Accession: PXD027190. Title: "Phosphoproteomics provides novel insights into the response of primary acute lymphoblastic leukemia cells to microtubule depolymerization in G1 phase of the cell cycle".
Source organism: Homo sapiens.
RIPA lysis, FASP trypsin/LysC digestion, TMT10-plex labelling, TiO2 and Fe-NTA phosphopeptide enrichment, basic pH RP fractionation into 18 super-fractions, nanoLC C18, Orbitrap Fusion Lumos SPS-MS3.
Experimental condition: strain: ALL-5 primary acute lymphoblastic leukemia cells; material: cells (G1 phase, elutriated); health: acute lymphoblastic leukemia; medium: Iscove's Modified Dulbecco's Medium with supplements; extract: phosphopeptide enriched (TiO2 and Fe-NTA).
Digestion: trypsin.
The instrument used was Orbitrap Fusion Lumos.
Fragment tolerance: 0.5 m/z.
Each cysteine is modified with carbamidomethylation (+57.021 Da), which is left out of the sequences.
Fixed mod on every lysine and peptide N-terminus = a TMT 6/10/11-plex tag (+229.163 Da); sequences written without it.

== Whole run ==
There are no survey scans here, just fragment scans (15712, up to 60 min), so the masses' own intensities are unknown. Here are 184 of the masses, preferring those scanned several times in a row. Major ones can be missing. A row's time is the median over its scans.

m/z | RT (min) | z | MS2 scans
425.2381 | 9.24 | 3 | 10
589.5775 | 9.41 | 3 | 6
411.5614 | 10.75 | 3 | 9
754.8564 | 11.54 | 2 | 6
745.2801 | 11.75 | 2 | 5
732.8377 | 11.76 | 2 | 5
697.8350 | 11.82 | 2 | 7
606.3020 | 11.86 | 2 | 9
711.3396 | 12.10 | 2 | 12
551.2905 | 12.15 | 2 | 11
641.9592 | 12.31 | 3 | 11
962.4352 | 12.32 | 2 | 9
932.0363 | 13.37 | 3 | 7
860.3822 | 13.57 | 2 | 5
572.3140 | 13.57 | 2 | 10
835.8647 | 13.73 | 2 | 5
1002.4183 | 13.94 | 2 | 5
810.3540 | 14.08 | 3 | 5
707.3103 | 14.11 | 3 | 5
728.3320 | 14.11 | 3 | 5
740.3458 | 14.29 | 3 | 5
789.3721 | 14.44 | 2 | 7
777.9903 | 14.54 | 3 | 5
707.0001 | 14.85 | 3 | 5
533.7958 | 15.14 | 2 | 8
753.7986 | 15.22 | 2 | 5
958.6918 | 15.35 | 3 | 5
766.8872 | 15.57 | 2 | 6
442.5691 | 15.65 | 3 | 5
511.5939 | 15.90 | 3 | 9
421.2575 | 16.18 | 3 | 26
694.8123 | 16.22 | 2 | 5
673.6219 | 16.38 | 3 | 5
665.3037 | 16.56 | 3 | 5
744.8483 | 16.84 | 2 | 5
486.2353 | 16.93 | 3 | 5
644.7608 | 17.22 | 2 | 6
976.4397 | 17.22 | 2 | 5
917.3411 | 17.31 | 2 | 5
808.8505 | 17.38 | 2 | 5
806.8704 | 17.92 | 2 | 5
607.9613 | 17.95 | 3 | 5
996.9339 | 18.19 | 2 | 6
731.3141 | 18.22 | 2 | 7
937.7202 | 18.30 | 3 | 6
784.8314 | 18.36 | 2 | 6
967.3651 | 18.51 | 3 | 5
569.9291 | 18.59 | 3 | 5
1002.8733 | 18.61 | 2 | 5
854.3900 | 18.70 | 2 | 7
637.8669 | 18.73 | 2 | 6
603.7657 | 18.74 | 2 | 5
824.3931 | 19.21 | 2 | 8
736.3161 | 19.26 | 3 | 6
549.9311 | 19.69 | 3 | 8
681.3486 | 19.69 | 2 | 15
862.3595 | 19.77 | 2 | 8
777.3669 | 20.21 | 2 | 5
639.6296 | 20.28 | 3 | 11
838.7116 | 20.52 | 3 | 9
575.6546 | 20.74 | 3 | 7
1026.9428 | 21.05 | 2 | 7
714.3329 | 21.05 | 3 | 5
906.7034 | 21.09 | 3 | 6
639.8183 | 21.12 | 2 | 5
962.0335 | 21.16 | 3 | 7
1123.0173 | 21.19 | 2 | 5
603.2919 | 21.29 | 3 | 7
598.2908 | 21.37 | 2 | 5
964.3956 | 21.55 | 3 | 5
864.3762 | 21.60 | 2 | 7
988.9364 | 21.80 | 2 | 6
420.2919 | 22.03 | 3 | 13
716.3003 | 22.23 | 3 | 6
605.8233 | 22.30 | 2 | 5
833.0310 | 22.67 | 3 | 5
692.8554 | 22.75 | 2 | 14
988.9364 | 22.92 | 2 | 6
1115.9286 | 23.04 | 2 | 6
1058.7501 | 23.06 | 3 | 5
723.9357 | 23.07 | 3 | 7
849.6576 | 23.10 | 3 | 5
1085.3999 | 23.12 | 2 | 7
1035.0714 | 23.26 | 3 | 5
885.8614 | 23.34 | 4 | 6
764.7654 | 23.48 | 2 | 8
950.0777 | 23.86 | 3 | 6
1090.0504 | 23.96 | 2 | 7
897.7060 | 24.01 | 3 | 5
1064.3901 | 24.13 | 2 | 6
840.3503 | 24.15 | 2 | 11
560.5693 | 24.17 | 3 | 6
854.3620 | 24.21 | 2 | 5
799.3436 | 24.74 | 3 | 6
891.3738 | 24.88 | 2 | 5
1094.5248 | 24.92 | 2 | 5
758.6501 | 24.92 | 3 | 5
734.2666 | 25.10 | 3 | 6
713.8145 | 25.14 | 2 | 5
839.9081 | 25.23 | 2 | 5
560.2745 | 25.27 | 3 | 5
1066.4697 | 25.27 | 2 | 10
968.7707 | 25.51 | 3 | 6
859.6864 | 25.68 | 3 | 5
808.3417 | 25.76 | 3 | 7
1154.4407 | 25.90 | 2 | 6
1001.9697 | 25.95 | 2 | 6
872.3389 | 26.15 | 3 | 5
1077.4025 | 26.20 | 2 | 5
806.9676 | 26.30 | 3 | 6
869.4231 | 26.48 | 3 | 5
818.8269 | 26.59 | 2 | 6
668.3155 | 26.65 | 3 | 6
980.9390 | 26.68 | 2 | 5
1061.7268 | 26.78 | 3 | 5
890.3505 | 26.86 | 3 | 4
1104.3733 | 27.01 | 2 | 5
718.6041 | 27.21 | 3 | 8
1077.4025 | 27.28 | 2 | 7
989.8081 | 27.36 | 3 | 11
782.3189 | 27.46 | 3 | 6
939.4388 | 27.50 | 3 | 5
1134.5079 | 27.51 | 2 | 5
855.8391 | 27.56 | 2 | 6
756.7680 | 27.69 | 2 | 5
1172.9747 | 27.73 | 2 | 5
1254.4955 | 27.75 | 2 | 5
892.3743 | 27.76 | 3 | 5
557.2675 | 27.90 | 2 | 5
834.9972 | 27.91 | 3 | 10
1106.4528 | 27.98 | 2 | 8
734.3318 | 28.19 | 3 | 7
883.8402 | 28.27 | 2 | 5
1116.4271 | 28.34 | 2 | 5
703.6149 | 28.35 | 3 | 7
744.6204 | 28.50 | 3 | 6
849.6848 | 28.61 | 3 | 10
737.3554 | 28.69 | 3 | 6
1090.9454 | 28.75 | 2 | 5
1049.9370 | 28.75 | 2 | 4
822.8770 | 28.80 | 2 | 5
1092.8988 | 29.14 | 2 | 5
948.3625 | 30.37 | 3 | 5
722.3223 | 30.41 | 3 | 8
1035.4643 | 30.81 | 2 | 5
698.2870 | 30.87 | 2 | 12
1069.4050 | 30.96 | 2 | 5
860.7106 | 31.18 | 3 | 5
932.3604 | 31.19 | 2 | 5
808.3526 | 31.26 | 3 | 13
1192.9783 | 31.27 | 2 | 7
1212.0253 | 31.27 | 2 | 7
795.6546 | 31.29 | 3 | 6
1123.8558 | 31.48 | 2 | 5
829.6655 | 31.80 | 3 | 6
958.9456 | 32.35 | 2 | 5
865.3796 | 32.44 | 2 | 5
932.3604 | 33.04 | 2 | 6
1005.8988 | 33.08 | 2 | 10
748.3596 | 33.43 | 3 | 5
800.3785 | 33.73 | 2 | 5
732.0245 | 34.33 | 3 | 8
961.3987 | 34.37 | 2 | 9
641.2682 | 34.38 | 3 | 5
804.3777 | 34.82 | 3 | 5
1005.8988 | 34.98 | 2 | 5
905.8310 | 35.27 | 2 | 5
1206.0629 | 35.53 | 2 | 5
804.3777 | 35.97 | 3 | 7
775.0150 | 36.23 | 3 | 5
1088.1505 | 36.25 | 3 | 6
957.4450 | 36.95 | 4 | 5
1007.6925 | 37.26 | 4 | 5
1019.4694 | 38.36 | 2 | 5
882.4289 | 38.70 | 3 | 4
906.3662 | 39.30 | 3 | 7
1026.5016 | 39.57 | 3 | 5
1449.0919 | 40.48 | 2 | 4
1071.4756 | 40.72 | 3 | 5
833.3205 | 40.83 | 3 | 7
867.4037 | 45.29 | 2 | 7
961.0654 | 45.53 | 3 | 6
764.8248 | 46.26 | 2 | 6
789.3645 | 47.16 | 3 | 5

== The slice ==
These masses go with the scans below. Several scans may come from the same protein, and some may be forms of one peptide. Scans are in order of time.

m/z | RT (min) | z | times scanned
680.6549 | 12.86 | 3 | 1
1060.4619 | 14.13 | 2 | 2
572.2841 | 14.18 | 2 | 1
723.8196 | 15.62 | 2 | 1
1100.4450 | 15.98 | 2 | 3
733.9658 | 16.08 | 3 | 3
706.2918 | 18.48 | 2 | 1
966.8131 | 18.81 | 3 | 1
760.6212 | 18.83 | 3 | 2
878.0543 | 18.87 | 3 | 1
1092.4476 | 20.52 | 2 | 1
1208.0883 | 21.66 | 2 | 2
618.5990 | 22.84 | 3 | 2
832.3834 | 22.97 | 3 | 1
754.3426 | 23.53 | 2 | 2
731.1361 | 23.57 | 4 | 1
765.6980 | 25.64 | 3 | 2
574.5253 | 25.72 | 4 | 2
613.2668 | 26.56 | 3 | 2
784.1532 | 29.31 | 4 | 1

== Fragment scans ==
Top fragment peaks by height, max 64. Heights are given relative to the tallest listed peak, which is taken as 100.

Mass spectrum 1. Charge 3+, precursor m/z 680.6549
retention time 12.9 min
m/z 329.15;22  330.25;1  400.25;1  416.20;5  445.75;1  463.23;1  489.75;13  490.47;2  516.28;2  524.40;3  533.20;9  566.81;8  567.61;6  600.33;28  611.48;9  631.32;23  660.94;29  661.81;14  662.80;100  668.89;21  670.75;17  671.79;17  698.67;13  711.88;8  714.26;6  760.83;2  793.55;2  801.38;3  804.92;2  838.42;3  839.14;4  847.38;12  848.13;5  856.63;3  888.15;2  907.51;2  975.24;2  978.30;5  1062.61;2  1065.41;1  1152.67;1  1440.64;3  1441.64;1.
Likeliest peptide: M[Oxidation]ETVSNASSSSNPSSPGR
Match confidence: near certain
From: Sister chromatid cohesion protein PDS5 homolog B (PDS5B, Q9NTI5)
Annotated peaks:
ion	m/z
y3	329.15
y4	416.20
b7 2+	489.75
b8 2+	533.20
y6	600.33
b10-H2O 2+	611.48
b12-H2O 2+	711.88
y7	714.26
b5	793.55
y8	801.38
b15-H2O 2+	847.38
b15 2+	856.63
b6	907.51
b7	978.30
b12	1440.64
b12 13C	1441.64

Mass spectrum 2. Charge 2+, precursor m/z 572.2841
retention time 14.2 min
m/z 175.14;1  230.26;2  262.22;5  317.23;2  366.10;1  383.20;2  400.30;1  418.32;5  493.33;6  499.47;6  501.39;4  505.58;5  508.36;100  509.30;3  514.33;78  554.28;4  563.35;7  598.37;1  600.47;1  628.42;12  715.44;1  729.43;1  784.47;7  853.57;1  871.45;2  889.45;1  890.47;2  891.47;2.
Likeliest peptide: STPISS[Phospho]SR
Match confidence: likely
Not ruled out: STPISSS[Phospho]R - long shot
These differ only in where the modification sits.
From: 5'-3' exoribonuclease 1 (XRN1, Q8IZH2)
Annotated peaks, assuming the first:
ion	m/z
y1	175.14
y2	262.22
b1	317.23
b2-H2O	400.30
parent-H2O 2+	563.35
b4	628.42
b5	715.44
y7-H3PO4	729.43
b6-H3PO4	784.47
b7-H3PO4	871.45

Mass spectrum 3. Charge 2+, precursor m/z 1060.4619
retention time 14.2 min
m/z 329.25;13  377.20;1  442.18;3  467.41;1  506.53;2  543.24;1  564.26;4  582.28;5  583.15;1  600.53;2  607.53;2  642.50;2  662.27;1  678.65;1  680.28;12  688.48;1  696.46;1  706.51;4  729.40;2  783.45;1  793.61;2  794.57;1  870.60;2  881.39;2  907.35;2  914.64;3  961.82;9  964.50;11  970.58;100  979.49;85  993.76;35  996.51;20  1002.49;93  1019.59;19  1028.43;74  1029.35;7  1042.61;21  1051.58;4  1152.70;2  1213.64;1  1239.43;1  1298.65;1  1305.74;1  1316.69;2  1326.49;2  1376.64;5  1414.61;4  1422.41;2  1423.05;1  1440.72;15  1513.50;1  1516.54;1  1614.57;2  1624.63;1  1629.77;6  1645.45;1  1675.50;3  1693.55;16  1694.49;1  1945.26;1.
Against scan 1, this peptide measures about 79.97 Da heavier. The peaks in common include scan 1's b5, b6, b12 and y3. Shifted by that mass: that scan's y6 to 680.28, y8 to 881.39.
Likeliest peptide: M[Oxidation]ETVSNASSSSNPSS[Phospho]PGR
Match confidence: very likely
From: Sister chromatid cohesion protein PDS5 homolog B (PDS5B, Q9NTI5)
Annotated peaks:
ion	m/z
y3	329.25
b1	377.20
y6-H3PO4	582.28
y6	680.28
y7-H3PO4	696.46
b4	706.51
y8-H3PO4	783.45
b5	793.61
b5 13C	794.57
y8	881.39
b6	907.35
parent-H2O 2+	1051.58
y14-H3PO4	1316.69
y14	1414.61
b12	1440.72

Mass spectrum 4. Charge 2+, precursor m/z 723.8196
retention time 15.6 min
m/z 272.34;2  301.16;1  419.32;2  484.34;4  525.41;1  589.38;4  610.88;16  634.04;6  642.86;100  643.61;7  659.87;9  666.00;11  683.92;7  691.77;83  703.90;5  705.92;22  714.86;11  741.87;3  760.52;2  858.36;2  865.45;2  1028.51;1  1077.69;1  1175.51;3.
Likeliest peptide: ANS[Phospho]M[Oxidation]EGLM[Oxidation]PR
Match confidence: very likely
From: Adenylate cyclase type 6 (ADCY6, O43306)
Annotated peaks:
ion	m/z
y2	272.34
y3	419.32
b3-H3PO4	484.34
y5	589.38
parent-H2O 2+	714.86
b5-H3PO4	760.52
b5	858.36
y7	865.45
b7	1028.51
b8-H3PO4	1077.69
b8	1175.51

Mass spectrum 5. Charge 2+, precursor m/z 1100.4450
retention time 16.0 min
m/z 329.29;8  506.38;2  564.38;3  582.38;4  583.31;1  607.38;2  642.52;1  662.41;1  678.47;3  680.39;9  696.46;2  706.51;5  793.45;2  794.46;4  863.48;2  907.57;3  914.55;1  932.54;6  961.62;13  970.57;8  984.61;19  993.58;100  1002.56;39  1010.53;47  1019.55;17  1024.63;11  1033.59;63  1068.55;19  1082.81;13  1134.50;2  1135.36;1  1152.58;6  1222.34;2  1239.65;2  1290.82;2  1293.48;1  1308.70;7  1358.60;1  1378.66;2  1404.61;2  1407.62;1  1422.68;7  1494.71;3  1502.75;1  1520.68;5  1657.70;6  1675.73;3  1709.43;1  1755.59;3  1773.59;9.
Compared with scan 3, the neutral mass is about 79.97 Da heavier. Recurring here: scan 3's b4, b5, b6, y3 and y6. Moved by the same mass: that scan's b12 to 1520.68, y14 to 1494.71.
Likeliest peptide: M[Oxidation]ETVSNASSSS[Phospho]NPSS[Phospho]PGR
Match confidence: likely
Not ruled out: M[Oxidation]ETVSNASSSS[Phospho]NPS[Phospho]SPGR - long shot
These differ only in where the modification sits.
From: Sister chromatid cohesion protein PDS5 homolog B (PDS5B, Q9NTI5)
Annotated peaks, assuming the first:
ion	m/z
y3	329.29
b2	506.38
y6-H3PO4	582.38
y5	583.31
b3	607.38
y6-H2O	662.41
a4	678.47
y6	680.39
y7-H3PO4	696.46
b4	706.51
b5	793.45
y7	794.46
y8-H3PO4	863.48
b6	907.57
b7-NH3	961.62
b9	1152.58
b10	1239.65
b11-H3PO4	1308.70
b12-H3PO4	1422.68
y14	1494.71
b12-H2O	1502.75
b12	1520.68

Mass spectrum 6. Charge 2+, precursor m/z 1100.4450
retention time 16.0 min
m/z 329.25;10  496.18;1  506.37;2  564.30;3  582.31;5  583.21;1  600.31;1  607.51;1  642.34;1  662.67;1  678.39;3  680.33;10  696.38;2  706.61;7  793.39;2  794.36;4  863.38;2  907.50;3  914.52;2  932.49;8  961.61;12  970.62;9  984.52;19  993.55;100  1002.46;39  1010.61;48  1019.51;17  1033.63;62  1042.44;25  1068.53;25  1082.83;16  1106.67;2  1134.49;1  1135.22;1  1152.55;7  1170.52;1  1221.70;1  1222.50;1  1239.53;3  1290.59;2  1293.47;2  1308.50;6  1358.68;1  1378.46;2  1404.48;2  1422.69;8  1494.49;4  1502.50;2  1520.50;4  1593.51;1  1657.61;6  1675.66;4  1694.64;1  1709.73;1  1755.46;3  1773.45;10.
Compared with scan 3, this peptide measures about 79.97 Da heavier. The peaks in common include that scan's b4, b5, b6, y3 and y6. Shifted by that mass: scan 3's b12 to 1520.50, y14 to 1494.49.
Likeliest peptide: M[Oxidation]ETVSNASSSS[Phospho]NPSS[Phospho]PGR
Match confidence: very likely
Not ruled out: M[Oxidation]ETVSNASSSS[Phospho]NPS[Phospho]SPGR - long shot
These differ only in where the modification sits.
From: Sister chromatid cohesion protein PDS5 homolog B (PDS5B, Q9NTI5)
Annotated peaks, assuming the first:
ion	m/z
y3	329.25
b2	506.37
y6-H3PO4	582.31
a4	678.39
y6	680.33
y7-H3PO4	696.38
b4	706.61
b5	793.39
y7	794.36
y8-H3PO4	863.38
b6	907.50
b7-NH3 or y8	961.61
b9	1152.55
b10	1239.53
b11-H3PO4	1308.50
b12-H3PO4	1422.69
y14	1494.49
b12	1520.50

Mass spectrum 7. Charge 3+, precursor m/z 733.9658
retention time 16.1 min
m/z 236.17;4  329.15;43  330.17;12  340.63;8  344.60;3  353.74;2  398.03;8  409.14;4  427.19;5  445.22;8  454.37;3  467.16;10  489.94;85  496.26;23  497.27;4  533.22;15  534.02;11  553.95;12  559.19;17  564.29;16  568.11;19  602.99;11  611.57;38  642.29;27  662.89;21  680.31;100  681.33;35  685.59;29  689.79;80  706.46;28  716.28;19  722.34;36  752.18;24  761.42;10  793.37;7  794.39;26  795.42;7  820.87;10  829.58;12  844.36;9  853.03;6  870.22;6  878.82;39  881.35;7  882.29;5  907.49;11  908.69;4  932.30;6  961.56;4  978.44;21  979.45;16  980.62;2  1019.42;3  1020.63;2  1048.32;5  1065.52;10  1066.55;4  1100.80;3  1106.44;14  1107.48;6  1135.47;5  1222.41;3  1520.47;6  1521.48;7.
Same neutral mass as scan 6, at another charge and at about the same time. A modification may sit on another residue here, which would move the fragments between the two sites. Recurring here: that scan's b4, b5, b6, y3, y6 and y7.
Likeliest peptide: M[Oxidation]ETVSNASSS[Phospho]SNPSS[Phospho]PGR
Match confidence: toss-up
Not ruled out: M[Oxidation]ETVSNASS[Phospho]SSNPSS[Phospho]PGR - long shot; M[Oxidation]ETVSNASSSS[Phospho]NPSS[Phospho]PGR - long shot
These differ only in where the modification sits.
From: Sister chromatid cohesion protein PDS5 homolog B (PDS5B, Q9NTI5)
Annotated peaks, assuming the first:
ion	m/z
y3	329.15
y6 2+	340.63
b4 2+	353.74
b7 2+	489.94
y4	496.26
y4 13C	497.27
y10-H2O 2+	559.19
y10 2+ or b9-H2O 2+	568.11
y11-H2O 2+	602.99
b10-H3PO4 2+ or y11 2+	611.57
y6	680.31
y6 13C	681.33
b4	706.46
b5	793.37
y7	794.39
y7 13C	795.42
b14 2+	853.03
y8	881.35
b6	907.49
b6 13C	908.69
b7-NH3	961.56
b7	978.44
b7 13C	979.45
y9	1048.32
b8	1065.52
b8 13C	1066.55
y10	1135.47
y11	1222.41

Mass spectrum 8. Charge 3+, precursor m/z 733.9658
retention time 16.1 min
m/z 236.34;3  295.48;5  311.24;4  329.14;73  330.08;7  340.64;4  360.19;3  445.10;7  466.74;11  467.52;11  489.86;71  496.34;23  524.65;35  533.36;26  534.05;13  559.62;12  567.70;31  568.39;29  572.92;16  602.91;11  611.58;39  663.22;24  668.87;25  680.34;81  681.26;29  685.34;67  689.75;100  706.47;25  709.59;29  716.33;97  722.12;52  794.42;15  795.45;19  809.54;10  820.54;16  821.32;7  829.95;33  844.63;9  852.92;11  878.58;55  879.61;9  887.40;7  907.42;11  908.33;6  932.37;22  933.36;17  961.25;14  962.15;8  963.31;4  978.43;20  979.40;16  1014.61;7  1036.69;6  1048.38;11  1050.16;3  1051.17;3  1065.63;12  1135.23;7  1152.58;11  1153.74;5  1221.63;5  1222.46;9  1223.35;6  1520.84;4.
Same neutral mass as scan 6, at another charge and at about the same time. Recurring here: that scan's b4, b6, b9, b12, y3, y6 and y7.
Likeliest peptide: M[Oxidation]ETVSNASSSS[Phospho]NPSS[Phospho]PGR
Match confidence: toss-up
Not ruled out: M[Oxidation]ETVSNASSS[Phospho]SNPSS[Phospho]PGR - long shot
These differ only in where the modification sits.
From: Sister chromatid cohesion protein PDS5 homolog B (PDS5B, Q9NTI5)
Annotated peaks, assuming the first:
ion	m/z
y3-H2O	311.24
y3	329.14
y6 2+	340.64
b7 2+	489.86
y4	496.34
y9 2+	524.65
b8 2+	533.36
y10 2+	568.39
y11-H2O 2+	602.91
y11 2+ or b10-H2O 2+	611.58
y6-NH3	663.22
y6	680.34
y6 13C	681.26
b4	706.47
y7	794.42
b13 2+	809.54
b14 2+	852.92
b15-H3PO4 2+	887.40
b6	907.42
b6 13C	908.33
y8	961.25
y8 13C	962.15
b7	978.43
b7 13C	979.40
y9	1048.38
b8	1065.63
b9	1152.58
b9 13C	1153.74
b10-H2O	1221.63
y11	1222.46
y11 13C	1223.35
b12	1520.84

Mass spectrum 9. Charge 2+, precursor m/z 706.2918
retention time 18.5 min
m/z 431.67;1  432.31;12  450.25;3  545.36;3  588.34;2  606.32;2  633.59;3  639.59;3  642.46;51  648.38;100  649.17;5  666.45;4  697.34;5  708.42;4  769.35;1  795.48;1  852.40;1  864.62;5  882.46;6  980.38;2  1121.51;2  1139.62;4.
Likeliest peptide: SDLYSS[Phospho]CDR
Match confidence: very likely
Not ruled out: SDLYS[Phospho]SCDR - long shot
These differ only in where the modification sits.
From: RNA binding motif protein, X-linked-like-1 (RBMXL1, Q96E39)
Annotated peaks, assuming the first:
ion	m/z
b2	432.31
y3	450.25
b3	545.36
y5-H3PO4	606.32
parent-H2O 2+	697.34
b4	708.42
y6-H3PO4	769.35
b5	795.48
b6-H3PO4	864.62
y7-H3PO4	882.46
y7	980.38
b8-H3PO4	1139.62

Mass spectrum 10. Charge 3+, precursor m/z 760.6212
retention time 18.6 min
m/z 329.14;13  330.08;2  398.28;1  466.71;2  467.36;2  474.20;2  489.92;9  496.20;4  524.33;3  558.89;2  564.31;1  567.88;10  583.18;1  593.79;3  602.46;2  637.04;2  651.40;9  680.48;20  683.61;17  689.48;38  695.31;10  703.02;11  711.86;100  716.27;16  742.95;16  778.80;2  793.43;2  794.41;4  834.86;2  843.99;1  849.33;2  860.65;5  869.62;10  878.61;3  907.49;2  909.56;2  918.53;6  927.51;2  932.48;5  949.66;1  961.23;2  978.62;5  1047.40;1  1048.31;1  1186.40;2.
Likeliest peptide: M[Oxidation]ETVSNASS[Phospho]SS[Phospho]NPSS[Phospho]PGR
Match confidence: toss-up
Not ruled out: M[Oxidation]ETVSNASS[Phospho]S[Phospho]SNPSS[Phospho]PGR - long shot; M[Oxidation]ETVSNAS[Phospho]SSS[Phospho]NPSS[Phospho]PGR - long shot; M[Oxidation]ETVSNAS[Phospho]S[Phospho]SSNPSS[Phospho]PGR - long shot
These differ only in where the modification sits.
From: Sister chromatid cohesion protein PDS5 homolog B (PDS5B, Q9NTI5)
Annotated peaks, assuming the first:
ion	m/z
y3	329.14
y4-H3PO4	398.28
b7 2+	489.92
y4	496.20
b9-H3PO4 2+	567.88
y6	680.48
y14-H2O 2+	778.80
b5	793.43
y7	794.41
b6	907.49
b7	978.62

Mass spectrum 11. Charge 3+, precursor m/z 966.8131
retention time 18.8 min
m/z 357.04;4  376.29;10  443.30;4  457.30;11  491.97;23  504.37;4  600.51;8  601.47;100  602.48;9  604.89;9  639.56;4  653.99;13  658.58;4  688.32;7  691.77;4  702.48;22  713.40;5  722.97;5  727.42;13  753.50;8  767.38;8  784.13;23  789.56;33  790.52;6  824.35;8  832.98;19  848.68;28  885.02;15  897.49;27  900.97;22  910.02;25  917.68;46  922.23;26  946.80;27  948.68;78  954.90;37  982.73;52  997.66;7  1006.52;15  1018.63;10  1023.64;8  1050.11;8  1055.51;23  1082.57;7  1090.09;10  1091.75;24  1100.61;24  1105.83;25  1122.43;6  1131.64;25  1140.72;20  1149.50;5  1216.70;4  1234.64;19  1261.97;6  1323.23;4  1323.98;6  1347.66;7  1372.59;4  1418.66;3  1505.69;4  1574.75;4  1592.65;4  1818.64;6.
Likeliest peptide: AQQRAES[Phospho]PESSAIESTQSTPQK
Match confidence: near certain
From: Sister chromatid cohesion protein PDS5 homolog B (PDS5B, Q9NTI5)
Annotated peaks:
ion	m/z
y1	376.29
b6 2+	457.30
b7-H3PO4 2+	491.97
y2	504.37
y3	601.47
y3 13C	602.48
b9-H3PO4 2+	604.89
b9 2+	653.99
b11-H3PO4 2+	691.77
y4	702.48
b4	713.40
b12-H3PO4 2+	727.42
y12 2+	753.50
b12-H2O 2+ or b5-NH3	767.38
b13-H3PO4 2+	784.13
y5	789.56
y5 13C	790.52
b13 2+	832.98
b14-H3PO4 2+	848.68
b14 2+	897.49
y15-H2O 2+	900.97
y15 2+	910.02
y6	917.68
b16-H2O 2+ or b7-H3PO4	982.73
b17-H3PO4 2+	1006.52
y7	1018.63
b18-H3PO4 2+	1050.11
b17 2+	1055.51
b18-H2O 2+	1090.09
b19-H3PO4 2+	1100.61
y8	1105.83
b19-H2O 2+	1140.72
y9-H2O	1216.70
y9	1234.64
y10	1347.66
y11	1418.66
y12	1505.69

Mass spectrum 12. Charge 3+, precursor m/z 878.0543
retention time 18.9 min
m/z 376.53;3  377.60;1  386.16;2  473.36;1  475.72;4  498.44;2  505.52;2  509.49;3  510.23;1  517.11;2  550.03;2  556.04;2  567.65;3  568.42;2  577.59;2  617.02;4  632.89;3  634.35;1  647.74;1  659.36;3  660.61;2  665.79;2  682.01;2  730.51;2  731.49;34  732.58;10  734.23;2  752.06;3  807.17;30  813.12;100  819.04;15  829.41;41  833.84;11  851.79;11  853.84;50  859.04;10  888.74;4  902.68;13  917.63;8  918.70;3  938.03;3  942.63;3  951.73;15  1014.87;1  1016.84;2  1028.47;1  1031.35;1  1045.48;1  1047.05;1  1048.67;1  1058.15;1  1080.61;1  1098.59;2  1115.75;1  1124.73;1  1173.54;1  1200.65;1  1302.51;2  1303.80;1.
Likeliest peptide: RGHTAS[Phospho]ES[Phospho]DEQQWPEEK
Match confidence: likely
Not ruled out: RGHT[Phospho]ASES[Phospho]DEQQWPEEK - long shot
These differ only in where the modification sits.
From: Sister chromatid cohesion protein PDS5 homolog B (PDS5B, Q9NTI5)
Annotated peaks, assuming the first:
ion	m/z
y1	376.53
b7-H3PO4 2+	475.72
b9-H3PO4 2+	617.02
b10 2+	730.51
y4	731.49
y4 13C	732.58
b13-H3PO4 2+	902.68
y5	917.63
y5 13C	918.70
b13-H2O 2+	942.63
b13 2+	951.73

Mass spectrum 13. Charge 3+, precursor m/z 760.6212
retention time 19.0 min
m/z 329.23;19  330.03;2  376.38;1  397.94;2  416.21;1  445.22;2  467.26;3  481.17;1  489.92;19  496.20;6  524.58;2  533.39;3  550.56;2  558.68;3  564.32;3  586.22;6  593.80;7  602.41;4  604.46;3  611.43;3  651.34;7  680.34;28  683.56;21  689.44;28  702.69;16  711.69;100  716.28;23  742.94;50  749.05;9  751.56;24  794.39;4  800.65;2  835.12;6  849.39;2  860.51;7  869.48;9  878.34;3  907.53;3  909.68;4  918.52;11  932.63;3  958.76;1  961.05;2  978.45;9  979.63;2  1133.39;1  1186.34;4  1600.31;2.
Likeliest peptide: M[Oxidation]ETVSNASS[Phospho]SS[Phospho]NPSS[Phospho]PGR
Match confidence: long shot
Not ruled out: M[Oxidation]ETVSNASS[Phospho]SS[Phospho]NPS[Phospho]SPGR - long shot; M[Oxidation]ETVSNASSS[Phospho]S[Phospho]NPSS[Phospho]PGR - long shot; M[Oxidation]ETVSNAS[Phospho]SSS[Phospho]NPSS[Phospho]PGR - long shot
These differ only in where the modification sits.
From: Sister chromatid cohesion protein PDS5 homolog B (PDS5B, Q9NTI5), if the peptide is right
Annotated peaks, assuming the first:
ion	m/z
y3	329.23
y7 2+	397.94
b7 2+	489.92
y4	496.20
b8 2+	533.39
b10-H3PO4 2+	611.43
b10-H2O 2+	651.34
y6	680.34
b12-H3PO4 2+	751.56
y7	794.39
b13 2+	849.39
b6	907.53
b7	978.45
b7 13C	979.63

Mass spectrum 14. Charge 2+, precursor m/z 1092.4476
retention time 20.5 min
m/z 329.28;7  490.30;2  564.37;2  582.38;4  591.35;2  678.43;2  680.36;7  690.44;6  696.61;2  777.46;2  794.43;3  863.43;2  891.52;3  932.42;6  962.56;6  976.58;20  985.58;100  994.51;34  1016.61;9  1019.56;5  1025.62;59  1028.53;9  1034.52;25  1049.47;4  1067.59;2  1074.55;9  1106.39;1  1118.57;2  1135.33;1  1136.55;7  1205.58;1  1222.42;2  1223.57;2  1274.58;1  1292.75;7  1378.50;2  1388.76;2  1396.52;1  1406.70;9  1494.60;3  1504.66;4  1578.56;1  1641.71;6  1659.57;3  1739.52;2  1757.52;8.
Compared with scan 6, this peptide measures about 15.99 Da lighter. Recurring here: scan 6's y3, y6, y7 and y14. Moved by the same mass: scan 6's b2 to 490.30, b4 to 690.44, b5 to 777.46, b6 to 891.52, b9 to 1136.55.
Likeliest peptide: METVSNASSSS[Phospho]NPSS[Phospho]PGR
Match confidence: likely
Not ruled out: METVSNASSSS[Phospho]NPS[Phospho]SPGR - long shot
These differ only in where the modification sits.
From: Sister chromatid cohesion protein PDS5 homolog B (PDS5B, Q9NTI5)
Annotated peaks, assuming the first:
ion	m/z
y3	329.28
b2	490.30
y6-H3PO4	582.38
b3	591.35
y6	680.36
b4	690.44
b5	777.46
y7	794.43
y8-H3PO4	863.43
b6	891.52
b7	962.56
b8	1049.47
b9-H2O	1118.57
b9	1136.55
b10	1223.57
b11-H3PO4	1292.75
y14-H3PO4	1396.52
b12-H3PO4	1406.70
y14	1494.60
b12	1504.66

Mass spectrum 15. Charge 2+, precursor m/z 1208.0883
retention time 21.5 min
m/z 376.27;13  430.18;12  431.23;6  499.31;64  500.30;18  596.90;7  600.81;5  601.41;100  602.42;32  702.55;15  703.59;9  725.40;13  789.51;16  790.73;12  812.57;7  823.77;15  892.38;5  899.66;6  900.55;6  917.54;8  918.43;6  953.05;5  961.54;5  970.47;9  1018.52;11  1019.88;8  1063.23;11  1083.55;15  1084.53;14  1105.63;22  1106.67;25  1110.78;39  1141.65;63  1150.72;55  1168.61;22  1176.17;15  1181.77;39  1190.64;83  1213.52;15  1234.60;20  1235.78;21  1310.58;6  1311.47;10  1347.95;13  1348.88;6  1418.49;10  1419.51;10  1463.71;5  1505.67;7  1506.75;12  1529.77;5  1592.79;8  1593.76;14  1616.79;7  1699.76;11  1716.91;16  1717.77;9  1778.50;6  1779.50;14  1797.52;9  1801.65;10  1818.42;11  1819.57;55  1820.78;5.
Against scan 11, this peptide measures about 483.26 Da lighter. Recurring here: that scan's y4, y5, y6, y7, y8, y9, y10 and y12.
Likeliest peptide: AES[Phospho]PESSAIESTQSTPQK
Match confidence: near certain
From: Sister chromatid cohesion protein PDS5 homolog B (PDS5B, Q9NTI5)
Annotated peaks:
ion	m/z
y1	376.27
b2	430.18
b3-H3PO4	499.31
b3-H3PO4 13C	500.30
y3	601.41
y3 13C	602.42
y4	702.55
b5-H3PO4	725.40
y5	789.51
b6-H3PO4	812.57
b6-H2O	892.38
y6	917.54
y6 13C	918.43
b8-H3PO4	970.47
y7	1018.52
b9-H3PO4	1083.55
y8	1105.63
b9	1181.77
y9	1234.60
b10	1310.58
y10	1347.95
y10 13C	1348.88
y12	1505.67
y13	1592.79
b15-H3PO4	1716.91
b15-H3PO4 13C	1717.77

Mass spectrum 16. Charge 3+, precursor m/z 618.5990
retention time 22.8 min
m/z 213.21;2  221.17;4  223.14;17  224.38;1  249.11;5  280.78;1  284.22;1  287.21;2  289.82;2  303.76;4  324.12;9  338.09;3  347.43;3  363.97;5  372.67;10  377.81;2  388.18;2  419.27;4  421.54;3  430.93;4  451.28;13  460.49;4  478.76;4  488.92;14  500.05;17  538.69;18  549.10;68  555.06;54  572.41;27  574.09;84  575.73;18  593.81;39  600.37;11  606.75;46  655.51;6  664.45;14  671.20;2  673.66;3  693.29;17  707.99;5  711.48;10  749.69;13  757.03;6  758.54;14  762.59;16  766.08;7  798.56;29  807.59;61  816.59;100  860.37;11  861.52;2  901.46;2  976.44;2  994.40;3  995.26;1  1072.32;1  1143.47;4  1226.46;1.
Likeliest peptide: AGM[Oxidation]TSS[Phospho]PDATTGQTFG
Match confidence: likely
Not ruled out: AGM[Oxidation]TS[Phospho]SPDATTGQTFG - long shot
These differ only in where the modification sits.
From: Zinc finger protein 148 (ZNF148, Q9UQR1)
Annotated peaks, assuming the first:
ion	m/z
y2	223.14
y3	324.12
y10-H2O 2+	488.92
b9 2+	572.41
b10-H3PO4 2+	574.09
b11-H2O 2+	664.45
y7	711.48
b13-H2O 2+	757.03
b6-H3PO4	762.59
b13 2+	766.08
b14-H2O 2+	807.59
b14 2+	816.59
b6	860.37
b6 13C	861.52
y10	994.40
y10 13C	995.26
b9	1143.47

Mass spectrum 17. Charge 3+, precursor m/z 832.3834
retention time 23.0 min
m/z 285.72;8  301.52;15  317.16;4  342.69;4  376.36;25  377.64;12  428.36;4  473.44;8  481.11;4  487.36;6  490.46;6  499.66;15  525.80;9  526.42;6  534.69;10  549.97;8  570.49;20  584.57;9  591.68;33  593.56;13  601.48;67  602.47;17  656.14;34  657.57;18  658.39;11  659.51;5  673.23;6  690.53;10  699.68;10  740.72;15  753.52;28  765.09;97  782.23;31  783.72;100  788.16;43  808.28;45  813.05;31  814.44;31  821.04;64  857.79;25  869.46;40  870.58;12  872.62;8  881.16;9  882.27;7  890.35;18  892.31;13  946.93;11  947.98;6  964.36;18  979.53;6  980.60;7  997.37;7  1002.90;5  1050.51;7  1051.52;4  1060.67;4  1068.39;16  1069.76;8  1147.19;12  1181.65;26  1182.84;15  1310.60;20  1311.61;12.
Against scan 15, this peptide measures about 79.97 Da heavier. The peaks in common include scan 15's b9, b10, y1 and y3. Moved by the same mass: scan 15's y4 to 782.23, y5 to 869.46.
Likeliest peptide: AES[Phospho]PESSAIESTQST[Phospho]PQK
Match confidence: likely
Not ruled out: AESPES[Phospho]SAIESTQST[Phospho]PQK - long shot
These differ only in where the modification sits.
From: Sister chromatid cohesion protein PDS5 homolog B (PDS5B, Q9NTI5)
Annotated peaks, assuming the first:
ion	m/z
y3 2+ or b1	301.52
y4-H3PO4 2+	342.69
y1	376.36
y2-NH3	487.36
y7 2+	549.97
b9 2+	591.68
y8 2+	593.56
y3	601.48
y3 13C	602.47
b10 2+	656.14
b11-H2O 2+	690.53
b11 2+	699.68
b13-H3PO4 2+	765.09
y4	782.23
y13-H3PO4 2+	788.16
b14-H3PO4 2+	808.28
b14 2+	857.79
y5	869.46
y5 13C	870.58
b6-H2O or y14-H2O 2+	892.31
y6-NH3	980.60
b8-H2O	1050.51
b8-H2O 13C	1051.52
b17 2+	1060.67
b8	1068.39
b9	1181.65
b9 13C	1182.84
b10	1310.60
b10 13C	1311.61

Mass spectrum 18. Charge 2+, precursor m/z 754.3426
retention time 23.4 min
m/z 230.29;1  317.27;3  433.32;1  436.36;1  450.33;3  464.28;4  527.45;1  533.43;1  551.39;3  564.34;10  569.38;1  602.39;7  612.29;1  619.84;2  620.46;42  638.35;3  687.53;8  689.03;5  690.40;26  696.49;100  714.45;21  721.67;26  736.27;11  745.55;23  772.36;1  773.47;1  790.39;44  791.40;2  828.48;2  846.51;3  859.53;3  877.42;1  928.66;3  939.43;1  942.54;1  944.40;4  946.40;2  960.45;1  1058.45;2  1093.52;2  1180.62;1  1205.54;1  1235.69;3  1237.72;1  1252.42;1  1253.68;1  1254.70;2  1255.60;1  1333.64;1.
Likeliest peptide: SFSS[Phospho]PENFQR
Match confidence: very likely
From: RNA-binding protein 7 (RBM7, Q9Y580)
Annotated peaks:
ion	m/z
b1	317.27
y3	450.33
b2	464.28
b3	551.39
y4	564.34
b4-H3PO4	620.46
a4	690.40
parent-H2O 2+	745.55
y6	790.39
y6 13C	791.40
b6-H3PO4	846.51
y7-H3PO4	859.53
b6	944.40
y8-H3PO4	946.40
b7-H3PO4	960.45
b7	1058.45
y9-H3PO4	1093.52
b8	1205.54
b9-H3PO4	1235.69
b9	1333.64

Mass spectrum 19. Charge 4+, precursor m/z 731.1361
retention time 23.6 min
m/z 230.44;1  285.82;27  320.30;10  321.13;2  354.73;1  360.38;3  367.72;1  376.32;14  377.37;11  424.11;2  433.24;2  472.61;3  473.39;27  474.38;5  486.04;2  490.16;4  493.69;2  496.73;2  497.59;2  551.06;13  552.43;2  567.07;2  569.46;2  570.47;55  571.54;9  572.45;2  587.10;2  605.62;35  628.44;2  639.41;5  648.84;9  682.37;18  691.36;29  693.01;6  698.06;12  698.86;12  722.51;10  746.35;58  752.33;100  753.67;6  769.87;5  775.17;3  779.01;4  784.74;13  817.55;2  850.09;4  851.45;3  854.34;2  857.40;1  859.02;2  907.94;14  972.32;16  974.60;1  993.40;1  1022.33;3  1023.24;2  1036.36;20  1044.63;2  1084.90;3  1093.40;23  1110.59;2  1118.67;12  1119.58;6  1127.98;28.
Likeliest peptide: RLKEDILENEDEQNS[Phospho]PPK
Match confidence: near certain
From: Sister chromatid cohesion protein PDS5 homolog B (PDS5B, Q9NTI5)
Annotated peaks:
ion	m/z
y3 2+	285.82
y4-H3PO4 2+	320.30
y1	376.32
y2	473.39
y2 13C	474.38
b5 2+	551.06
y3	570.47
y3 13C	571.54
b11 3+	605.62
y4-H3PO4	639.41
b12 3+	648.84
b13 3+	691.36
b15-H3PO4 3+	752.33
y5-H3PO4	753.67
b16-H3PO4 3+ or b15 3+	784.74
b10 2+	850.09
y5	851.45
b11 2+	907.94
b12 2+	972.32
b13 2+	1036.36
b14 2+	1093.40
b15-H3PO4 2+	1127.98

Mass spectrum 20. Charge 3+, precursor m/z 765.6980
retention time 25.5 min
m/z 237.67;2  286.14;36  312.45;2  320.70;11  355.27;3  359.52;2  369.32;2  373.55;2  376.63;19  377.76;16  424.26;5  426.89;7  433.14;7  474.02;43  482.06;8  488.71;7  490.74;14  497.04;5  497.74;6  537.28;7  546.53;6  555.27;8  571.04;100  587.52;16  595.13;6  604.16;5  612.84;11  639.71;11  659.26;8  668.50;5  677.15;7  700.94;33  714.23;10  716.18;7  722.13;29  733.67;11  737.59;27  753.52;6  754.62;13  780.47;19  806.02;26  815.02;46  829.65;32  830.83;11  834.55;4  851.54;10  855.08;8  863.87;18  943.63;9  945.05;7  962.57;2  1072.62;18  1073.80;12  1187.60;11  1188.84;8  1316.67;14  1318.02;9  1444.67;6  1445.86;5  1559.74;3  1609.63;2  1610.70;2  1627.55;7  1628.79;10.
Relative to scan 19, the neutral mass is about 626.44 Da lighter. Shared peaks include scan 19's y1, y3 2+ and y5. Shifted by that mass, divided by the ion's charge: that scan's b12 2+ to 659.26 (b9 2+ here).
Likeliest peptide: EDILENEDEQNS[Phospho]PPK
Match confidence: near certain
From: Sister chromatid cohesion protein PDS5 homolog B (PDS5B, Q9NTI5)
Annotated peaks:
ion	m/z
y3 2+	286.14
y4 2+	369.32
y1	376.63
y6 2+	490.74
b3	587.52
y4-H3PO4	639.71
b9 2+	659.26
y9 2+	677.15
b10-H2O 2+	714.23
y4	737.59
y5-H3PO4	753.52
y12-H3PO4 2+	806.02
b5	829.65
b5 13C	830.83
y5-NH3	834.55
y5	851.54
y12 2+	855.08
b6	943.63
y6-NH3	962.57
b7	1072.62
b7 13C	1073.80
b8	1187.60
b9	1316.67
b10	1444.67
b10 13C	1445.86

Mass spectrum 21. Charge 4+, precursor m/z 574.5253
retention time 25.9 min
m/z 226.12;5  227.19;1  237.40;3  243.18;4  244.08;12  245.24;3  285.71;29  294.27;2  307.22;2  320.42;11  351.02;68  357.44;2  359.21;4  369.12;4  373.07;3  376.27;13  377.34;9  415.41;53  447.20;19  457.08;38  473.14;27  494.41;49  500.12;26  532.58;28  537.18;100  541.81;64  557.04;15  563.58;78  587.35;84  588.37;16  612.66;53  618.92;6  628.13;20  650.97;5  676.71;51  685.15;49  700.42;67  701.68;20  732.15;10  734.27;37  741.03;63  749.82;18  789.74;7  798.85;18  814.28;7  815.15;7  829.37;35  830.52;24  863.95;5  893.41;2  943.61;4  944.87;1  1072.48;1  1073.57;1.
Same neutral mass as scan 20, at another charge and at about the same time. Shared peaks include that scan's b3, b5, b6, b7, y1, y3 2+, y4 2+ and y9 2+.
Likeliest peptide: EDILENEDEQNS[Phospho]PPK
Match confidence: near certain
From: Sister chromatid cohesion protein PDS5 homolog B (PDS5B, Q9NTI5)
Annotated peaks:
ion	m/z
y3 2+	285.71
y4-H3PO4 2+	320.42
b1	359.21
y4 2+	369.12
y1	376.27
y2	473.14
b7 2+	537.18
y8-H3PO4 2+	563.58
b3	587.35
b3 13C	588.37
y8 2+	612.66
y9-H3PO4 2+	628.13
y9 2+	676.71
y10-H3PO4 2+	685.15
b4	700.42
y10 2+	734.27
y11-H3PO4 2+	749.82
b12-H3PO4 2+	814.28
b5	829.37
b5 13C	830.52
b6	943.61
b7	1072.48

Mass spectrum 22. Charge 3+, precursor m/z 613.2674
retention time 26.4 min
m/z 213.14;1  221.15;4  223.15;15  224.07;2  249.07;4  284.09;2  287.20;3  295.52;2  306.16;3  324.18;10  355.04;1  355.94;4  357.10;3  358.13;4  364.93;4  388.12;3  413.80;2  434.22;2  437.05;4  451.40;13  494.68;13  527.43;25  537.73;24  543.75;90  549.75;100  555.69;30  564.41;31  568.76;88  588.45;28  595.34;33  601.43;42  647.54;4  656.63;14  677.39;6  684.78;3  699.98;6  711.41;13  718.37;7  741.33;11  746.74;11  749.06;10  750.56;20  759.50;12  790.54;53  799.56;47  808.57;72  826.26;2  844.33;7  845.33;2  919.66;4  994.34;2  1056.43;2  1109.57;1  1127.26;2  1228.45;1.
Likeliest peptide: AGMTSS[Phospho]PDATTGQTFG
Match confidence: very likely
From: Zinc finger protein 148 (ZNF148, Q9UQR1)
Annotated peaks:
ion	m/z
y2	223.15
y3-H2O	306.16
y3	324.18
b2	358.13
b9 2+	564.41
b11-H2O 2+	656.63
b5	677.39
b12-H2O 2+	684.78
y7	711.41
b13-H2O 2+	749.06
b14-H3PO4 2+	759.50
b14-H2O 2+	799.56
b14 2+	808.57
b6	844.33
b6 13C	845.33
y10	994.34
b8	1056.43
b10	1228.45

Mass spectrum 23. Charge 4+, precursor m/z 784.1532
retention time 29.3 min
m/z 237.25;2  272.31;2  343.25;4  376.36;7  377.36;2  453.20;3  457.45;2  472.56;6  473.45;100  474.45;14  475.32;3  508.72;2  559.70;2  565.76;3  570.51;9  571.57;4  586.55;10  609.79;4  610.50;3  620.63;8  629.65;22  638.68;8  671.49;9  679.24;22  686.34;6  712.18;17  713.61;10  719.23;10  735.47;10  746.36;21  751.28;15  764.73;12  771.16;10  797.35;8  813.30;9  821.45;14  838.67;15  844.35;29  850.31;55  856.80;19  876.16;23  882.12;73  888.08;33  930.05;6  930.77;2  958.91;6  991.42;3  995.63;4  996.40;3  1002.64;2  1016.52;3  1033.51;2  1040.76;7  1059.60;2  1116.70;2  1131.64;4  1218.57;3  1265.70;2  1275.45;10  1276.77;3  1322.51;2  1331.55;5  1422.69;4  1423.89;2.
Likeliest peptide: GGLLTSEEDSGFSTS[Phospho]PKDNSLPK
Match confidence: toss-up
Not ruled out: GGLLTSEEDSGFSTSPKDNS[Phospho]LPK - long shot; GGLLTSEEDSGFS[Phospho]TSPKDNSLPK - long shot
These differ only in where the modification sits.
From: Zinc finger protein 148 (ZNF148, Q9UQR1)
Annotated peaks, assuming the first:
ion	m/z
y2 2+	237.25
y1	376.36
y1 13C	377.36
b3	457.45
y2	473.45
y2 13C	474.45
b4	570.51
b4 13C	571.57
y3	586.55
y12 3+	620.63
b11-H2O 2+	629.65
b5	671.49
y8 2+	679.24
b12 2+	712.18
y9-H3PO4 2+	713.61
y10 2+	813.30
y11 2+	856.80
y12 2+	930.05
b8	1016.52
b17 2+	1116.70
b9	1131.64
b10	1218.57
b12	1422.69

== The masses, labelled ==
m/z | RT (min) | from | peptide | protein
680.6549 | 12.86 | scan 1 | M[Oxidation]ETVSNASSSSNPSSPGR | PDS5B
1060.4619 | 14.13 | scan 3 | M[Oxidation]ETVSNASSSSNPSS[Phospho]PGR | PDS5B
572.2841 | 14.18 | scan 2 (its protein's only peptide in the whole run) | STPISS[Phospho]SR (site uncertain) | XRN1 (rests on one peptide)
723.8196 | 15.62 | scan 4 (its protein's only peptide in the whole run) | ANS[Phospho]M[Oxidation]EGLM[Oxidation]PR | ADCY6 (rests on one peptide)
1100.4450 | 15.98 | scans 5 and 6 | M[Oxidation]ETVSNASSSS[Phospho]NPSS[Phospho]PGR (site uncertain) | PDS5B
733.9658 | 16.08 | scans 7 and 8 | M[Oxidation]ETVSNASSSS[Phospho]NPSS[Phospho]PGR (site uncertain) | PDS5B
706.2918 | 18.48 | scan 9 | SDLYSS[Phospho]CDR (site uncertain) | RBMXL1
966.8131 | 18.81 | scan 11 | AQQRAES[Phospho]PESSAIESTQSTPQK | PDS5B
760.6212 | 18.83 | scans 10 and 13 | M[Oxidation]ETVSNASS[Phospho]SS[Phospho]NPSS[Phospho]PGR (site uncertain) | PDS5B
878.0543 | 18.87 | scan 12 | RGHTAS[Phospho]ES[Phospho]DEQQWPEEK (site uncertain) | PDS5B
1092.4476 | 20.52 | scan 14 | METVSNASSSS[Phospho]NPSS[Phospho]PGR (site uncertain) | PDS5B
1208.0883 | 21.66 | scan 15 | AES[Phospho]PESSAIESTQSTPQK | PDS5B
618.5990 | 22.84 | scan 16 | AGM[Oxidation]TSS[Phospho]PDATTGQTFG (site uncertain) | ZNF148
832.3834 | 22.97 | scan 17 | AES[Phospho]PESSAIESTQST[Phospho]PQK (site uncertain) | PDS5B
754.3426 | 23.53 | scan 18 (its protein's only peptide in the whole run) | SFSS[Phospho]PENFQR | RBM7 (rests on one peptide)
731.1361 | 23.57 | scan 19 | RLKEDILENEDEQNS[Phospho]PPK | PDS5B
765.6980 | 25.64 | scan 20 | EDILENEDEQNS[Phospho]PPK | PDS5B
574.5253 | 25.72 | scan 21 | EDILENEDEQNS[Phospho]PPK | PDS5B
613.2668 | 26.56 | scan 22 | AGMTSS[Phospho]PDATTGQTFG | ZNF148
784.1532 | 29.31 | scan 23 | GGLLTSEEDSGFSTS[Phospho]PKDNSLPK (site uncertain) | ZNF148

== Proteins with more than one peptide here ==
- Scans 1, 3, 5, 6, 7, 8, 10, 11, 12, 14, 15, 17, 19, 20 and 21: 6 peptides of Sister chromatid cohesion protein PDS5 homolog B (PDS5B, Q9NTI5). These scans cover residues 1152-1169, 1252-1286 and 1352-1373 of its 1447 residues. Scan 13 may belong here too.
- Scans 16, 22 and 23: 2 peptides of Zinc finger protein 148 (ZNF148, Q9UQR1). These scans cover residues 292-314 and 779-794 of its 794 residues.